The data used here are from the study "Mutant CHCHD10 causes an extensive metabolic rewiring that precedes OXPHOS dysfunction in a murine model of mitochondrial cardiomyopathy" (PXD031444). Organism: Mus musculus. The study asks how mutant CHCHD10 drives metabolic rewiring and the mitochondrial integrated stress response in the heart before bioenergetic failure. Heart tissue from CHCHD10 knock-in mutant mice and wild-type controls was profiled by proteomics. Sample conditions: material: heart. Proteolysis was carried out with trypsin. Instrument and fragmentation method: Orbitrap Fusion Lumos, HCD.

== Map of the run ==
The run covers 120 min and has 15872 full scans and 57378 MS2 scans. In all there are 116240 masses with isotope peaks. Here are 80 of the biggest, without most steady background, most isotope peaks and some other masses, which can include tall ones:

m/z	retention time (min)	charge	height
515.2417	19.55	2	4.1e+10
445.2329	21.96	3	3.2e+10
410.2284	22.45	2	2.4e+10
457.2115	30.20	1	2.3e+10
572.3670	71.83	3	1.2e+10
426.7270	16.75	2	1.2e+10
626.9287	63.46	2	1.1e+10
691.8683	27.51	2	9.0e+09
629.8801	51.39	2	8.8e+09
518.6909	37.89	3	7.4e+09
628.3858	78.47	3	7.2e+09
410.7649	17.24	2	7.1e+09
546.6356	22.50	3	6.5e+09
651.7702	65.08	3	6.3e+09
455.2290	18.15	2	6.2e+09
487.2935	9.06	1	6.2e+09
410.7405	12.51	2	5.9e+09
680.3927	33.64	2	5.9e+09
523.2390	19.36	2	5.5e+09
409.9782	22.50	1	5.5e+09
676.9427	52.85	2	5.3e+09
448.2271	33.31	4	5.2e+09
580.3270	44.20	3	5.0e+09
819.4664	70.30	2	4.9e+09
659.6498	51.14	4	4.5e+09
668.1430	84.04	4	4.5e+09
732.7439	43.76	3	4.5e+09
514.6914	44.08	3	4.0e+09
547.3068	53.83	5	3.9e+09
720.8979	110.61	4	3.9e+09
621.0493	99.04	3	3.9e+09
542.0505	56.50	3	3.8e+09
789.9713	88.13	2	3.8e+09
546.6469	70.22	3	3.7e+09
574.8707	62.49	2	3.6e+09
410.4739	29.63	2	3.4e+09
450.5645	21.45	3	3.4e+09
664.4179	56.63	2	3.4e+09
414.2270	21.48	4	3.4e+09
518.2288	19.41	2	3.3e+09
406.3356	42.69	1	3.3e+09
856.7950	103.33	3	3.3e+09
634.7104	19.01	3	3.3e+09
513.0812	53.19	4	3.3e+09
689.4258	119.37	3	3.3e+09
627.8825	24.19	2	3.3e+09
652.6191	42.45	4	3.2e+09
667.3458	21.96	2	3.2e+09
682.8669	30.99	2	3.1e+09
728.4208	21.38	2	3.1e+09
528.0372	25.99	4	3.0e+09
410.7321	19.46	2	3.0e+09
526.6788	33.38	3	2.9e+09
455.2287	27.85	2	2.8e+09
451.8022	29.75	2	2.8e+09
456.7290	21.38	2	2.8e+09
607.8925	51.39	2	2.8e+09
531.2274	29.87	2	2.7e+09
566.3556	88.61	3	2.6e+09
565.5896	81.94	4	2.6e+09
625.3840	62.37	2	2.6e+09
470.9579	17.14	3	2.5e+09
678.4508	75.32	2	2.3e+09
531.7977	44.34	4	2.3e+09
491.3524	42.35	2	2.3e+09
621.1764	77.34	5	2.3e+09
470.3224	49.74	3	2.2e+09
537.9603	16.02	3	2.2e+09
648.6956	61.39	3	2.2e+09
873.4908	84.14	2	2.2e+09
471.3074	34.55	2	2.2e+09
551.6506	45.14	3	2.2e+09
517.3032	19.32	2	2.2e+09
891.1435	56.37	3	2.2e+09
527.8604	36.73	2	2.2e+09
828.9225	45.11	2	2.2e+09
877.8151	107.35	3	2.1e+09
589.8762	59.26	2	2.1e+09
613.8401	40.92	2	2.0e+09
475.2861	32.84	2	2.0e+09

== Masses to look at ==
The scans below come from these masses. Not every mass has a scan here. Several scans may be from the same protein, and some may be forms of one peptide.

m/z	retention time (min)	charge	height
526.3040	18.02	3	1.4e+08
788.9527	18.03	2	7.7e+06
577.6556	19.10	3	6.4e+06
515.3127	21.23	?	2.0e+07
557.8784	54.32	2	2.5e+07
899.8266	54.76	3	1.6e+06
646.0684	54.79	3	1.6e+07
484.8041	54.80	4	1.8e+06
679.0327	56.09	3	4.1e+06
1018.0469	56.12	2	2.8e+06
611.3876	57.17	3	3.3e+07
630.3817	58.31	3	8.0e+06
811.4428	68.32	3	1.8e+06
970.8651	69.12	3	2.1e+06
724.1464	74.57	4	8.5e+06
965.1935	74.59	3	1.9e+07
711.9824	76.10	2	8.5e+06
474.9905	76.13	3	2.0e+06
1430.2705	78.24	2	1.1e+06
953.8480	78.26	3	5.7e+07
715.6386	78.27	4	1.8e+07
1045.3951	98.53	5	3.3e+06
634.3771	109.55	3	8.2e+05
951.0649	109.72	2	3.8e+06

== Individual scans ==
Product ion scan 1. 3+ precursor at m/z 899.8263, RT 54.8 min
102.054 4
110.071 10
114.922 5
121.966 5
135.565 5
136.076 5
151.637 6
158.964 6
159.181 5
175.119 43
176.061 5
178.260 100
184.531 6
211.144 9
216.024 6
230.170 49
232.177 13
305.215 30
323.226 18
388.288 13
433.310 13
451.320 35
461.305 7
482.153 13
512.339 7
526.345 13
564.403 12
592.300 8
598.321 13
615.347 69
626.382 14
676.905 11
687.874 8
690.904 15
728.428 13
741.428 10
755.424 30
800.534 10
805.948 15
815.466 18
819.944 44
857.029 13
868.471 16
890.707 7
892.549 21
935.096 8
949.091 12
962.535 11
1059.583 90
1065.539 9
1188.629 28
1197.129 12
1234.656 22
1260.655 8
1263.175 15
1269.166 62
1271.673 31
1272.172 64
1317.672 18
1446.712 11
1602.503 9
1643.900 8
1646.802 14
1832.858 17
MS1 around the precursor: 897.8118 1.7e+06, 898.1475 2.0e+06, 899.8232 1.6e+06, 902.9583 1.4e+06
Ranked matches:
* [TMTpro]-KK[TMTpro]GEAEEEEPFSLPLTER, very likely
* K[TMTpro]K[TMTpro]GEAEEEEPFSLPLTER, long shot
Source protein: Titin (Ttn, A2ASS6)
Ions assigned under the best match: 102.054 [immonium E]; 175.119 [y1]; 305.215 [cleaved tag]; 433.310 [b1]; 526.345 [b4 2+]; 598.321 [y5-NH3]; 615.347 [y5]; 626.382 [b6 2+]; 690.904 [b7 2+]; 728.428 [y6]; 755.424 [b8 2+]; 815.466 [y7]; 819.944 [b9 2+]; 868.471 [b10 2+]; 962.535 [y8]; 1059.583 [y9]; 1188.629 [y10]; 1317.672 [y11]; 1446.712 [y12]; 1646.802 [y14]; 1832.858 [y16]

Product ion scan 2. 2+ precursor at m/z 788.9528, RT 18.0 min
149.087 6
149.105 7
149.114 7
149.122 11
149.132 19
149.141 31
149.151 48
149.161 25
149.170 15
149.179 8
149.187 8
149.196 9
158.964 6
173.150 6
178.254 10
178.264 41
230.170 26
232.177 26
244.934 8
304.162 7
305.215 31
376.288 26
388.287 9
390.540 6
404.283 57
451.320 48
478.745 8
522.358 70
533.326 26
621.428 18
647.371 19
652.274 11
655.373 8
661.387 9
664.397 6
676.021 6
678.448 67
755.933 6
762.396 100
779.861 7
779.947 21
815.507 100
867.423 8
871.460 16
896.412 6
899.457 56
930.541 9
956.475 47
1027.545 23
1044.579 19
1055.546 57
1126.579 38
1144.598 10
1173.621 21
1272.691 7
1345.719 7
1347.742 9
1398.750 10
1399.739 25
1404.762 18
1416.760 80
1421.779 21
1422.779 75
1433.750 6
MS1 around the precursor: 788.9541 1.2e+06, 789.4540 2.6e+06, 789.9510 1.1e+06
Ranked matches:
* [TMTpro]-VENDHGVAK[TMTpro], near certain
Source protein: Titin (Ttn, A2ASS6)
Ions assigned: 305.215 [cleaved tag]; 376.288 [a1]; 404.283 [b1]; 451.320 [y1]; 478.745 [b6 2+]; 522.358 [y2]; 533.326 [b2]; 621.428 [y3]; 647.371 [b3]; 678.448 [y4]; 762.396 [b4]; 779.947 [precursor-H2O 2+]; 815.507 [y5]; 871.460 [a5]; 899.457 [b5]; 930.541 [y6]; 956.475 [b6]; 1027.545 [y7-NH3]; 1044.579 [y7]; 1055.546 [b7]; 1126.579 [b8]; 1173.621 [y8]

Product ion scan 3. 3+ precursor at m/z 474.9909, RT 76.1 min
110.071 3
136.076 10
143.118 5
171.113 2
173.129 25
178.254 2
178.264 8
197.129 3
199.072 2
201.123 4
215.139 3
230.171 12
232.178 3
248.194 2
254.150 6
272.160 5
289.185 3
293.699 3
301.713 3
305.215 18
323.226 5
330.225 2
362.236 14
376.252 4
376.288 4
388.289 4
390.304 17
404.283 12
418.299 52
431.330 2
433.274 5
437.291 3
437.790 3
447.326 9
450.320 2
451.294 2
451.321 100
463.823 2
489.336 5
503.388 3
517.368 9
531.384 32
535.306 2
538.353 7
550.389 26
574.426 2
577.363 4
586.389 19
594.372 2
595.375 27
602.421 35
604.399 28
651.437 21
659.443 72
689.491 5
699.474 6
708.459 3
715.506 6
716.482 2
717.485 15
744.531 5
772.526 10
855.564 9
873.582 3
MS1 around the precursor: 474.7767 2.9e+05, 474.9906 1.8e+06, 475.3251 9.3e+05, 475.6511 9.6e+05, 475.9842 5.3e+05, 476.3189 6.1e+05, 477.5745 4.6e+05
Ranked matches:
* [TMTpro]-LLAGITVK[TMTpro], near certain
Source protein: Titin (Ttn, A2ASS6)
Ions assigned: 143.118 [internal GI-CO]; 171.113 [internal GI]; 173.129 [internal TV-CO]; 197.129 [internal IT-H2O]; 201.123 [internal TV]; 215.139 [internal IT]; 254.150 [internal GIT-H2O]; 272.160 [internal GIT]; 305.215 [cleaved tag]; 390.304 [a1]; 418.299 [b1]; 437.790 [y6-H2O 2+]; 451.321 [y1]; 503.388 [a2]; 531.384 [b2]; 550.389 [y2]; 574.426 [a3]; 602.421 [b3]; 651.437 [y3]; 659.443 [b4]; 744.531 [a5]; 772.526 [b5]; 855.564 [b6-H2O]; 873.582 [b6]
Likely co-fragmented peptide: [TMTpro]-LVSLIGSK[TMTpro], charge 3, m/z 475.65; its peaks: 517.368 [b2]; 538.353 [y2]; 595.375 [y3]; 604.399 [b3]; 708.459 [y4]; 717.485 [b4]

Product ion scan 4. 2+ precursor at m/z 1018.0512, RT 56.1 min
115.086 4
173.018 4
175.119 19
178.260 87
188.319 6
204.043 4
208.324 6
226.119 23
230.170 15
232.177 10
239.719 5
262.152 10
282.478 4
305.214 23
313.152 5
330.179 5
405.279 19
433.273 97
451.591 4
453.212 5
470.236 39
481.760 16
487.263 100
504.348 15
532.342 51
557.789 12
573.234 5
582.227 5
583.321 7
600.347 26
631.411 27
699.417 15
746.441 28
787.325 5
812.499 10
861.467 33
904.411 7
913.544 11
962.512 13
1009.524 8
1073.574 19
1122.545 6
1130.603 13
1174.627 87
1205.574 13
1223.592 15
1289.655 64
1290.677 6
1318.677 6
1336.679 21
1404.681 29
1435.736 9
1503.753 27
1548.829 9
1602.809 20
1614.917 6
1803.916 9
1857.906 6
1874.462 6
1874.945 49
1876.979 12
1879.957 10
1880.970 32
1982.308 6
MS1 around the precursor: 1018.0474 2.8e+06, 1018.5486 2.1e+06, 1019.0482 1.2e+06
Ranked matches:
* [TMTpro]-QVVDDTC[Carbamidomethyl]TLVIPQSR, near certain
Source protein: Titin (Ttn, A2ASS6)
Ions assigned: 175.119 [y1]; 226.119 [internal PQ]; 262.152 [y2]; 305.214 [cleaved tag]; 313.152 [internal PQS]; 405.279 [a1]; 433.273 [b1]; 470.236 [y4-NH3]; 487.263 [y4]; 504.348 [a2]; 532.342 [b2]; 583.321 [y5-NH3]; 600.347 [y5]; 631.411 [b3]; 699.417 [y6]; 746.441 [b4]; 812.499 [y7]; 861.467 [b5]; 913.544 [y8]; 962.512 [b6]; 1009.524 [precursor-NH3 2+]; 1073.574 [y9]; 1122.545 [b7]; 1174.627 [y10]; 1205.574 [b8-H2O]; 1223.592 [b8]; 1289.655 [y11]; 1318.677 [b9-H2O]; 1336.679 [b9]; 1404.681 [y12]; 1435.736 [b10]; 1503.753 [y13]; 1548.829 [b11]; 1602.809 [y14]

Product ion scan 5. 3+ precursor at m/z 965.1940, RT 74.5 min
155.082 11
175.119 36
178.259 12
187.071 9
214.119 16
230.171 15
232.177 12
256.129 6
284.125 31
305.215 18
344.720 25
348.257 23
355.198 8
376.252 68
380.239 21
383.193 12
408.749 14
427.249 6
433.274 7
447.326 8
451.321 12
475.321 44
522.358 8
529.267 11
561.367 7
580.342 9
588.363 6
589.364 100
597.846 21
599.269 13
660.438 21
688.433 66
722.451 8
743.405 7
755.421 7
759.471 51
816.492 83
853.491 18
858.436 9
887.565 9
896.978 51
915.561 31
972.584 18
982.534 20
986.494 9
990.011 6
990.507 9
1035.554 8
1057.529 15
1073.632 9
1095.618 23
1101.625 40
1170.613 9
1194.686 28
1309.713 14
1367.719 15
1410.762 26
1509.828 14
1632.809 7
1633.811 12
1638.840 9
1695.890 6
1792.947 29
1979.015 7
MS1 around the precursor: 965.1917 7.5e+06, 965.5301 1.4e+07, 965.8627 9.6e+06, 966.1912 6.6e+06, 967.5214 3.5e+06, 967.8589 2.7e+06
Ranked matches:
* [TMTpro]-AVNVAGVGEPGEVTDVIEMK[TMTpro]DR, near certain
Source protein: Titin (Ttn, A2ASS6)
Ions assigned: 155.082 [internal PG]; 175.119 [y1]; 187.071 [internal GE]; 214.119 [internal VN]; 284.125 [internal GEP]; 305.215 [cleaved tag]; 348.257 [a1]; 376.252 [b1]; 383.193 [internal VGEP]; 427.249 [y4 2+]; 447.326 [a2]; 475.321 [b2]; 561.367 [a3]; 589.364 [b3]; 597.846 [y7 2+]; 599.269 [internal PGEVTD]; 660.438 [a4]; 688.433 [b4]; 722.451 [y3]; 755.421 [y10 2+]; 759.471 [b5]; 816.492 [b6]; 853.491 [y4]; 887.565 [a7]; 896.978 [y13 2+]; 915.561 [b7]; 972.584 [b8]; 982.534 [y5]; 990.011 [y15 2+]; 990.507 [y15 2+ isotope]; 1073.632 [a9]; 1095.618 [y6]; 1101.625 [b9]; 1194.686 [y7]; 1309.713 [y8]; 1367.719 [b12-NH3]; 1410.762 [y9]; 1509.828 [y10]; 1695.890 [y12]; 1792.947 [y13]; 1979.015 [y15]

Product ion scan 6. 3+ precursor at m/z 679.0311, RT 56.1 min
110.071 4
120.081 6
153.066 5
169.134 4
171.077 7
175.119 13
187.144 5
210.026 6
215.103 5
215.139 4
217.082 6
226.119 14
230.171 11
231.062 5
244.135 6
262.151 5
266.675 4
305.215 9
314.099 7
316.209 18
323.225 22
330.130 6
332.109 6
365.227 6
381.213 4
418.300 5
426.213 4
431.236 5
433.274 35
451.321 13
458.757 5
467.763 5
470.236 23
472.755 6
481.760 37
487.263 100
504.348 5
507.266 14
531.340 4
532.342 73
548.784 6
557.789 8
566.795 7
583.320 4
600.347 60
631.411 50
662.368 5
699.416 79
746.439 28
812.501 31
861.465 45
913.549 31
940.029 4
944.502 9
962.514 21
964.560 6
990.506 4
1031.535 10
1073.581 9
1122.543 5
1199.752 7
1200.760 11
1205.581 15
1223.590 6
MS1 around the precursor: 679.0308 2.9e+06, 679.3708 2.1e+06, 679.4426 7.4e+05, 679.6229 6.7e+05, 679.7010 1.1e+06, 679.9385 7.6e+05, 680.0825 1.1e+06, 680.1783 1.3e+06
The same neutral mass as scan 4, at another charge and at about the same time. Recurring here: scan 4's y1, y2, y4, y5, y6, y7, y8 and y9.
Ranked matches:
* [TMTpro]-QVVDDTC[Carbamidomethyl]TLVIPQSR, near certain
Source protein: Titin (Ttn, A2ASS6)
Ions assigned: 175.119 [y1]; 187.144 [internal TL-CO]; 215.103 [internal VD]; 215.139 [internal TL]; 217.082 [internal DT]; 226.119 [internal PQ]; 231.062 [internal DD]; 244.135 [y4 2+]; 262.151 [y2]; 305.215 [cleaved tag]; 314.099 [internal DDT-H2O]; 330.130 [internal VDD]; 332.109 [internal DDT]; 433.274 [b1]; 470.236 [y4-NH3]; 487.263 [y4]; 504.348 [a2]; 532.342 [b2]; 583.320 [y5-NH3]; 600.347 [y5]; 631.411 [b3]; 699.416 [y6]; 746.439 [b4]; 812.501 [y7]; 861.465 [b5]; 913.549 [y8]; 944.502 [b6-H2O]; 962.514 [b6]; 1073.581 [y9]; 1122.543 [b7]; 1205.581 [b8-H2O]; 1223.590 [b8]

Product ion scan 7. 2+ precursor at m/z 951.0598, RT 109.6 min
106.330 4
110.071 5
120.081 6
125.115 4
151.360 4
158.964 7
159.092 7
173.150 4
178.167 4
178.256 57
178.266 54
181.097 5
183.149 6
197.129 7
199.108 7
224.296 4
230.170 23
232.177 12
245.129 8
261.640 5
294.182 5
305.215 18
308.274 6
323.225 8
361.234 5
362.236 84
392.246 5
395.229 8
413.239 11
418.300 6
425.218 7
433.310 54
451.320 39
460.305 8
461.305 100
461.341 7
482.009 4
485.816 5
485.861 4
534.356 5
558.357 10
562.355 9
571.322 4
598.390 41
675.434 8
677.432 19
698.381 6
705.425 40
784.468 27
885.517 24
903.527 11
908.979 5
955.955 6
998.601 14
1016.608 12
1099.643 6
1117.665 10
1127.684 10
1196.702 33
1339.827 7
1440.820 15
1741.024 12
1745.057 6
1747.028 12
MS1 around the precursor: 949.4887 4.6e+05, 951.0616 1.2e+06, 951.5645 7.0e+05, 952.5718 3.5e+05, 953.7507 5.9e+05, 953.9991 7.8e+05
Ranked matches:
* [TMTpro]-GVPFPTLTWFK[TMTpro], very likely
Source protein: Titin (Ttn, A2ASS6)
Ions assigned: 120.081 [immonium F]; 159.092 [immonium W]; 181.097 [internal PT-H2O]; 197.129 [internal VP]; 199.108 [internal PT]; 245.129 [internal PF]; 305.215 [cleaved tag]; 362.236 [b1]; 413.239 [internal PTLT]; 433.310 [a2]; 451.320 [y1]; 461.305 [b2]; 558.357 [b3]; 598.390 [y2]; 677.432 [a4]; 705.425 [b4]; 784.468 [y3]; 885.517 [y4]; 903.527 [b6]; 998.601 [y5]; 1016.608 [b7]; 1099.643 [y6]; 1117.665 [b8]; 1196.702 [y7]; 1440.820 [y9]

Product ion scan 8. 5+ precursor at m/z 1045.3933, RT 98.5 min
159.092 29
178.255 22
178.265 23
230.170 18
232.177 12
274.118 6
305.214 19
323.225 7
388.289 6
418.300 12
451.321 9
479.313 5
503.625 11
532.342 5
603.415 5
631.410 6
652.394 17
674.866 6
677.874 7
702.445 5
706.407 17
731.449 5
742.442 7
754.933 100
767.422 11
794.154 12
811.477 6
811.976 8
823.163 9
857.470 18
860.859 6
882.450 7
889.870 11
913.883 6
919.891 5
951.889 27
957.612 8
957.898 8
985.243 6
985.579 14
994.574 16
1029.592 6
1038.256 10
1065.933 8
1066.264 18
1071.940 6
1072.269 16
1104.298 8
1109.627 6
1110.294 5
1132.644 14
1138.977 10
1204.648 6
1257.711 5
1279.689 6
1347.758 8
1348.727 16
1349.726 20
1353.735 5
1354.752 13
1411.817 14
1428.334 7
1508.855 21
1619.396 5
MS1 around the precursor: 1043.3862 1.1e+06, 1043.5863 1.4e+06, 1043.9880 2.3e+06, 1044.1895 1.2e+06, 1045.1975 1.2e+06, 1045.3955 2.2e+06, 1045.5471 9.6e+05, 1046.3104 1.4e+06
Ranked matches:
* [TMTpro]-LNVLGRPGPPVGPIK[TMTpro]FESISADQMTLSWLPPK[TMTpro]DDGGSK[TMTpro] selected as M+2, very likely
Source protein: Titin (Ttn, A2ASS6)
Ions assigned: 159.092 [immonium W]; 274.118 [internal SW]; 305.214 [cleaved tag]; 418.300 [b1]; 451.321 [y1]; 479.313 [b6 2+]; 503.625 [y9 3+]; 532.342 [b2]; 603.415 [a3]; 631.410 [b3]; 652.394 [y4]; 706.407 [y8 2+]; 731.449 [b12 2+]; 742.442 [internal PPK[TMTpro]D]; 754.933 [y9 2+]; 767.422 [y5]; 794.154 [b17 3+]; 811.477 [y10 2+]; 811.976 [y10 2+ isotope]; 823.163 [b18 3+]; 857.470 [internal PPK[TMTpro]DD]; 860.859 [b19 3+]; 882.450 [y6]; 889.870 [b20 3+]; 951.889 [b22 3+]; 957.612 [b6]; 994.574 [b23 3+]; 1038.256 [b24 3+]; 1071.940 [b25 3+]; 1072.269 [b25 3+ isotope]; 1109.627 [b26 3+]; 1411.817 [y8]; 1508.855 [y9]

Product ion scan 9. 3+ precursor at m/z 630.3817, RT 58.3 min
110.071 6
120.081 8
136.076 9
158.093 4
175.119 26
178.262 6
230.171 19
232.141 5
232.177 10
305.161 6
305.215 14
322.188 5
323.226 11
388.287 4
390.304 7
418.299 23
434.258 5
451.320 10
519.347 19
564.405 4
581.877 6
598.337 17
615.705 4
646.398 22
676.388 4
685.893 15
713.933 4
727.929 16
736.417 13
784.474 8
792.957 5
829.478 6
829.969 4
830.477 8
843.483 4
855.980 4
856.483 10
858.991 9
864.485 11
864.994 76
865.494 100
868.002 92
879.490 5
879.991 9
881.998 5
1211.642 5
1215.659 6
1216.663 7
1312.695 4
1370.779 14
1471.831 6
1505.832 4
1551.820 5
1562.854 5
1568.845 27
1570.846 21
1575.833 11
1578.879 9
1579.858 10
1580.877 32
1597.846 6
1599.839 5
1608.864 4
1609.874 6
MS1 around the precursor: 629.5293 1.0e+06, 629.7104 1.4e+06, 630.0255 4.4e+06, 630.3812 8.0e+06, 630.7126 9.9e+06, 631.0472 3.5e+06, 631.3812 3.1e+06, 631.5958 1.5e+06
Ranked matches:
* [TMTpro]-LTPNK[TMTpro]EYIFR, very likely
Source protein: Titin (Ttn, A2ASS6)
Ions assigned: 120.081 [immonium F]; 136.076 [immonium Y]; 158.093 [y1-NH3]; 175.119 [y1]; 305.161 [y2-NH3]; 305.215 [cleaved tag]; 322.188 [y2]; 390.304 [a1]; 418.299 [b1]; 519.347 [b2]; 581.877 [b5 2+]; 598.337 [y4]; 646.398 [b6 2+]; 685.893 [y8 2+]; 727.929 [b7 2+]; 736.417 [y9 2+]; 784.474 [b8 2+]; 1370.779 [y8]; 1471.831 [y9]

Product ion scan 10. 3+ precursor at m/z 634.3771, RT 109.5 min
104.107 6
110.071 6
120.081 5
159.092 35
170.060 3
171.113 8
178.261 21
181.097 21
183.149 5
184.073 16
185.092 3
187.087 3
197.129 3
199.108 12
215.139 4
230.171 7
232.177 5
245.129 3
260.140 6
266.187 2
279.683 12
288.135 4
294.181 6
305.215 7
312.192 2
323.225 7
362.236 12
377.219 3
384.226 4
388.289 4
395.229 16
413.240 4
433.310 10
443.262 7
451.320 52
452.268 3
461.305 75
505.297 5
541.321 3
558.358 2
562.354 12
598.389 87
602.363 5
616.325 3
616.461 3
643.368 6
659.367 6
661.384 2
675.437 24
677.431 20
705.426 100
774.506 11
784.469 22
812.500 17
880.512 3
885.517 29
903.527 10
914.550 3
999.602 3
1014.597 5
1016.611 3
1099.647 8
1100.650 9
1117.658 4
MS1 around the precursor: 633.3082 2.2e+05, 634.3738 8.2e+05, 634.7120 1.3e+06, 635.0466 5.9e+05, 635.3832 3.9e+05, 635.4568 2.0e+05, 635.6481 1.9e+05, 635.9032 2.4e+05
The same neutral mass as scan 7, at another charge and at about the same time. Recurring here: that scan's b6, b7, b8, y1, y2, y3, y4 and y6.
Ranked matches:
* [TMTpro]-GVPFPTLTWFK[TMTpro], near certain
Source protein: Titin (Ttn, A2ASS6)
Ions assigned: 120.081 [immonium F]; 159.092 [immonium W]; 171.113 [internal PT-CO]; 181.097 [internal PT-H2O]; 197.129 [internal VP]; 199.108 [internal PT]; 215.139 [internal TL]; 245.129 [internal PF]; 260.140 [internal TW-CO]; 288.135 [internal TW]; 294.181 [internal PTL-H2O]; 305.215 [cleaved tag]; 312.192 [internal PTL]; 362.236 [b1]; 384.226 [y3-NH3 2+]; 413.240 [internal PTLT]; 433.310 [a2]; 443.262 [y4 2+]; 451.320 [y1]; 461.305 [b2]; 541.321 [y6-H2O 2+]; 558.358 [b3]; 598.389 [y2]; 677.431 [a4]; 705.426 [b4]; 784.469 [y3]; 885.517 [y4]; 903.527 [b6]; 1016.611 [b7]; 1099.647 [y6]; 1100.650 [y6 isotope]; 1117.658 [b8]

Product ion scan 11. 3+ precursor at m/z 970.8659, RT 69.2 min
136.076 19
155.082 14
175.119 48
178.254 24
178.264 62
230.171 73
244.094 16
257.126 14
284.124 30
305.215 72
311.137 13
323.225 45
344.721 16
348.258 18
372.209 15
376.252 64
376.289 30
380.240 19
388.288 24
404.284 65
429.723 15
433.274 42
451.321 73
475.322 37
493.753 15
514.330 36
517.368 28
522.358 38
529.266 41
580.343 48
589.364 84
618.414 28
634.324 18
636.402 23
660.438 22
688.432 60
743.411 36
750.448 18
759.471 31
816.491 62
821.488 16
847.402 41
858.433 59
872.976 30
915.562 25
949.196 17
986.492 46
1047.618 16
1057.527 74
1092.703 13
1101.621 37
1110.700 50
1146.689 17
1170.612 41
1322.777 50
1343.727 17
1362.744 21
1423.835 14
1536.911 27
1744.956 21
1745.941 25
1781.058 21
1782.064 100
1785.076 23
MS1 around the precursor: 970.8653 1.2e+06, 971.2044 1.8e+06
Ranked matches:
* [TMTpro]-AVNVAGVGEP[Oxidation]GEVTDVIEMK[TMTpro]DR selected as M+1, toss-up
* [TMTpro]-AVNVAGVGEPGEVTDVIEM[Oxidation]K[TMTpro]DR selected as M+1, long shot
Source protein: Titin (Ttn, A2ASS6)
Ions assigned under the best match: 175.119 [y1]; 305.215 [cleaved tag]; 348.258 [a1]; 376.252 [b1]; 475.322 [b2]; 589.364 [b3]; 660.438 [a4]; 688.432 [b4]; 759.471 [b5]; 816.491 [b6]; 915.562 [b7]; 1101.621 [b9]

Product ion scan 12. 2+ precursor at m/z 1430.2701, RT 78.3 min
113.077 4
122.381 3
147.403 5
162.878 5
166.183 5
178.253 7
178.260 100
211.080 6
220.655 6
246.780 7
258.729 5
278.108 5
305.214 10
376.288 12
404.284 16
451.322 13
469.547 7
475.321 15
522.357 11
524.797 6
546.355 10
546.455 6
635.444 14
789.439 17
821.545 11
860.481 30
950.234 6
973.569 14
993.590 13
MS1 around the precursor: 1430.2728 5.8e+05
Ranked matches:
* [TMTpro]-VAAENAIGQSDYTEIGDSVLAK[TMTpro], near certain
Source protein: Titin (Ttn, A2ASS6)
Ions assigned: 305.214 [cleaved tag]; 376.288 [a1]; 404.284 [b1]; 451.322 [y1]; 475.321 [b2]; 522.357 [y2]; 546.355 [b3]; 635.444 [y3]; 789.439 [b5]; 821.545 [y5]; 860.481 [b6]; 973.569 [b7]; 993.590 [y7]

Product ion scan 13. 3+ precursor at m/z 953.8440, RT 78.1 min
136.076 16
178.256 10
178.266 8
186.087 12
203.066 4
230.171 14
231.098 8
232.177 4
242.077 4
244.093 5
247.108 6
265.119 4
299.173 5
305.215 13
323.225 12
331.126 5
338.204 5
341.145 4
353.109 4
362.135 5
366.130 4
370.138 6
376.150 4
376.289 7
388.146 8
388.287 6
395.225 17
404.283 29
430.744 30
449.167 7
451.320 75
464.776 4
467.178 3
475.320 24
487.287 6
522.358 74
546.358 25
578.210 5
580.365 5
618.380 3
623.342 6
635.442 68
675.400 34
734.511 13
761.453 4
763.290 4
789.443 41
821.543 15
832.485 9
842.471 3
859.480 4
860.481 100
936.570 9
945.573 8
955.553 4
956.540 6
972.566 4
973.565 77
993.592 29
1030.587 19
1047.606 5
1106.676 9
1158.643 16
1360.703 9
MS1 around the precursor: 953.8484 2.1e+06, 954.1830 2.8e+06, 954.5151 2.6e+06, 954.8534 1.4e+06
Same neutral mass as scan 12, in a different charge state and at about the same time. The peaks in common include scan 12's b5, b6, b7, y1, y2, y3, y5 and y7.
Ranked matches:
* [TMTpro]-VAAENAIGQSDYTEIGDSVLAK[TMTpro], near certain
Source protein: Titin (Ttn, A2ASS6)
Ions assigned: 136.076 [immonium Y]; 186.087 [internal NA]; 203.066 [internal SD]; 231.098 [internal TE]; 244.093 [internal EN]; 247.108 [internal YT-H2O]; 265.119 [internal YT]; 299.173 [internal NAI]; 305.215 [cleaved tag]; 331.126 [internal QSD]; 366.130 [internal SDY]; 376.289 [a1]; 388.146 [internal GQSD]; 404.283 [b1]; 451.320 [y1]; 467.178 [internal SDYT]; 475.320 [b2]; 522.358 [y2]; 546.358 [b3]; 635.442 [y3]; 675.400 [b4]; 734.511 [y4]; 761.453 [a5]; 789.443 [b5]; 821.543 [y5]; 832.485 [a6]; 842.471 [b6-H2O]; 860.481 [b6]; 936.570 [y6]; 945.573 [a7]; 955.553 [b7-H2O]; 956.540 [b7-NH3]; 973.565 [b7]; 993.592 [y7]; 1030.587 [b8]; 1106.676 [y8]; 1158.643 [b9]; 1360.703 [b11]

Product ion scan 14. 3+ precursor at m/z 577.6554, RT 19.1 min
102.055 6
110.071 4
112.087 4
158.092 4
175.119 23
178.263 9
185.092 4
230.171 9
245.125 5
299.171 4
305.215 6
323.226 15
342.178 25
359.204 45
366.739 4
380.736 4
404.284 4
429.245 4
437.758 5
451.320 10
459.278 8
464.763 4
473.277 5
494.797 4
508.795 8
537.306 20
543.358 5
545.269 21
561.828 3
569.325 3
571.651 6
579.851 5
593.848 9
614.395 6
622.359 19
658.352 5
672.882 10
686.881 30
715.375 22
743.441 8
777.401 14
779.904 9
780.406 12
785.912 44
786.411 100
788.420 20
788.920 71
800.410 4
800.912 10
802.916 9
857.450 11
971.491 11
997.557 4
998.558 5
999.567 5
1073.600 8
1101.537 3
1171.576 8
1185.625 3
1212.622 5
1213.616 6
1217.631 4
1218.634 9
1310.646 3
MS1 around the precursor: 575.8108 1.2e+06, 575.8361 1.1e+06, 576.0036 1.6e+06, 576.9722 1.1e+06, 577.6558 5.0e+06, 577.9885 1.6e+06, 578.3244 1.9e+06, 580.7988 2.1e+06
Ranked matches:
* [TMTpro]-VRAENAAGIGEPSR, near certain
Source protein: Titin (Ttn, A2ASS6)
Ions assigned: 102.055 [immonium E]; 112.087 [immonium R-NH3]; 158.092 [y1-NH3]; 175.119 [y1]; 185.092 [internal PS]; 245.125 [y2-NH3]; 299.171 [internal AGIG]; 305.215 [cleaved tag]; 342.178 [y3-NH3]; 359.204 [y3]; 380.736 [b4 2+]; 404.284 [b1]; 429.245 [b5-NH3 2+]; 437.758 [b5 2+]; 464.763 [b6-NH3 2+]; 473.277 [b6 2+]; 508.795 [b7 2+]; 537.306 [b8 2+]; 543.358 [b2-NH3]; 545.269 [y5]; 571.651 [precursor-H2O 3+]; 593.848 [b9 2+]; 614.395 [b3-NH3]; 622.359 [b10 2+]; 658.352 [y6]; 686.881 [b11 2+]; 715.375 [y7]; 743.441 [b4-NH3]; 786.411 [y8]; 857.450 [y9]; 971.491 [y10]; 1073.600 [b8]; 1171.576 [y12]; 1310.646 [y13-NH3]

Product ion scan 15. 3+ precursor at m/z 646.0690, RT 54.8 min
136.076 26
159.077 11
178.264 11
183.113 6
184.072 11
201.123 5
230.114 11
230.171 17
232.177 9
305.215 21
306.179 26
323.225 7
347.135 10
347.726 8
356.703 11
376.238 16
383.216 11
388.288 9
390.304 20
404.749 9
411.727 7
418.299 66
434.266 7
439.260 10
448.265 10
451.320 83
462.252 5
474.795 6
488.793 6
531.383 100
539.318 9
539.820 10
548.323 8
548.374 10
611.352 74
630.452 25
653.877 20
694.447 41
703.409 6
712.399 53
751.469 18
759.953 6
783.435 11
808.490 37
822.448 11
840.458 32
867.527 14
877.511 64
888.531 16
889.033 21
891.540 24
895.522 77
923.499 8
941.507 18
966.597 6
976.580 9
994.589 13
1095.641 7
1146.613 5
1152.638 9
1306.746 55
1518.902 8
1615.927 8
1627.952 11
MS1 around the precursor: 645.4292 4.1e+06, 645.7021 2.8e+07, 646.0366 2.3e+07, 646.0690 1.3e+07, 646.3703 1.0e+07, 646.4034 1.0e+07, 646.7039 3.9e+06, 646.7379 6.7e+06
Ranked matches:
* [TMTpro]-ILVPSTGYPRPK[TMTpro], very likely
Source protein: Titin (Ttn, A2ASS6)
Ions assigned: 136.076 [immonium Y]; 305.215 [cleaved tag]; 390.304 [a1]; 418.299 [b1]; 451.320 [y1]; 531.383 [b2]; 548.374 [y2]; 630.452 [b3]; 653.877 [y9 2+]; 703.409 [y10 2+]; 759.953 [y11 2+]; 1306.746 [y9]; 1518.902 [y11]
Likely co-fragmented peptide: [TMTpro]-IIYGGSVTGATC[Carbamidomethyl]K[TMTpro], charge 3, m/z 645.70; its peaks: 611.352 [y2]; 694.447 [b3]; 712.399 [y3]; 751.469 [b4]; 783.435 [y4]; 808.490 [b5]; 840.458 [y5]; 895.522 [b6]; 941.507 [y6]; 994.589 [b7]; 1095.641 [b8]

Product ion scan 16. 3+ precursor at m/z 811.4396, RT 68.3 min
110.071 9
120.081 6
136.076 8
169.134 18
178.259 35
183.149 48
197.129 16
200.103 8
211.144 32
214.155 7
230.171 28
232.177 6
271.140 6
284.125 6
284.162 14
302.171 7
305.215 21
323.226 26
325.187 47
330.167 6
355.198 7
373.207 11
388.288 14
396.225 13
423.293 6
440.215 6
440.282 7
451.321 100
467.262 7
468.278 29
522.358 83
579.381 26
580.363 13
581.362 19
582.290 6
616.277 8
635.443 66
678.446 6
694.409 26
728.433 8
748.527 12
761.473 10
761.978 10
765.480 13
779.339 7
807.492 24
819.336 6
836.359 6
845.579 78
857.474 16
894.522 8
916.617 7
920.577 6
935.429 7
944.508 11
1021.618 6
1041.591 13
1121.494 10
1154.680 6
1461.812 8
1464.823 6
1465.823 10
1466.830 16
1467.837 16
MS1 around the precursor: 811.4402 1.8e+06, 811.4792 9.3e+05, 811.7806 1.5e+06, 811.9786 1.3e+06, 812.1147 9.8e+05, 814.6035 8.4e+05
Ranked matches:
* VAAENMYGVGEPVQAAPIIAK[TMTpro], very likely
Source protein: Titin (Ttn, A2ASS6)
Ions assigned: 136.076 [immonium Y]; 214.155 [a3]; 271.140 [internal QAA]; 284.125 [internal GEP]; 305.215 [cleaved tag]; 325.187 [internal PVQ]; 396.225 [internal PVQA]; 423.293 [y5 2+]; 451.321 [y1]; 467.262 [internal PVQAA]; 522.358 [y2]; 616.277 [b6]; 635.443 [y3]; 748.527 [y4]; 779.339 [b7]; 819.336 [b8-NH3]; 836.359 [b8]; 845.579 [y5]; 916.617 [y6]; 935.429 [b9]; 1121.494 [b11]

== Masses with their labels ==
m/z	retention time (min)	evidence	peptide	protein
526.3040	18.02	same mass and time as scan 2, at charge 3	[TMTpro]-VENDHGVAK[TMTpro]	Ttn
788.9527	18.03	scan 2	[TMTpro]-VENDHGVAK[TMTpro]	Ttn
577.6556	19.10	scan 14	[TMTpro]-VRAENAAGIGEPSR	Ttn
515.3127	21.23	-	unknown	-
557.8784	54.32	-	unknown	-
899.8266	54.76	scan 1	[TMTpro]-KK[TMTpro]GEAEEEEPFSLPLTER (site uncertain)	Ttn
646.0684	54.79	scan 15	[TMTpro]-ILVPSTGYPRPK[TMTpro]	Ttn
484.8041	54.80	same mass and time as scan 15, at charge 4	[TMTpro]-ILVPSTGYPRPK[TMTpro]	Ttn
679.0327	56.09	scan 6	[TMTpro]-QVVDDTC[Carbamidomethyl]TLVIPQSR	Ttn
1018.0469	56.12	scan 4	[TMTpro]-QVVDDTC[Carbamidomethyl]TLVIPQSR	Ttn
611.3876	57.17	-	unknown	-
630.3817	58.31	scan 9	[TMTpro]-LTPNK[TMTpro]EYIFR	Ttn
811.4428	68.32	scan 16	VAAENMYGVGEPVQAAPIIAK[TMTpro]	Ttn
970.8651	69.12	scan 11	[TMTpro]-AVNVAGVGEP[Oxidation]GEVTDVIEMK[TMTpro]DR selected as M+1 (site uncertain)	Ttn
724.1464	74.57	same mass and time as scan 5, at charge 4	[TMTpro]-AVNVAGVGEPGEVTDVIEMK[TMTpro]DR	Ttn
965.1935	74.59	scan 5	[TMTpro]-AVNVAGVGEPGEVTDVIEMK[TMTpro]DR	Ttn
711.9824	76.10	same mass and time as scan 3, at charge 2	[TMTpro]-LLAGITVK[TMTpro]	Ttn
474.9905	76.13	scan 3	[TMTpro]-LLAGITVK[TMTpro]	Ttn
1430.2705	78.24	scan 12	[TMTpro]-VAAENAIGQSDYTEIGDSVLAK[TMTpro]	Ttn
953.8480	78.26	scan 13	[TMTpro]-VAAENAIGQSDYTEIGDSVLAK[TMTpro]	Ttn
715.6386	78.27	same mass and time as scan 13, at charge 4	[TMTpro]-VAAENAIGQSDYTEIGDSVLAK[TMTpro]	Ttn
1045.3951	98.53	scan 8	[TMTpro]-LNVLGRPGPPVGPIK[TMTpro]FESISADQMTLSWLPPK[TMTpro]DDGGSK[TMTpro] selected as M+2	Ttn
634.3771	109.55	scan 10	[TMTpro]-GVPFPTLTWFK[TMTpro]	Ttn
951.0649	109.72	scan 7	[TMTpro]-GVPFPTLTWFK[TMTpro]	Ttn

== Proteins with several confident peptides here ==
- Scans 1, 2, 3, 4, 5, 6, 7, 8, 9, 10, 11, 12, 13, 14, 15 and 16: 12 peptides of Titin (Ttn, A2ASS6). These scans cover residues 15203-15214, 15485-15492, 15636-15666, 15946-15967, 16443-16456, 16525-16542, 16572-16580, 17931-17941, 17962-17976, 18000-18037 and 18286-18307 of its 35213 residues.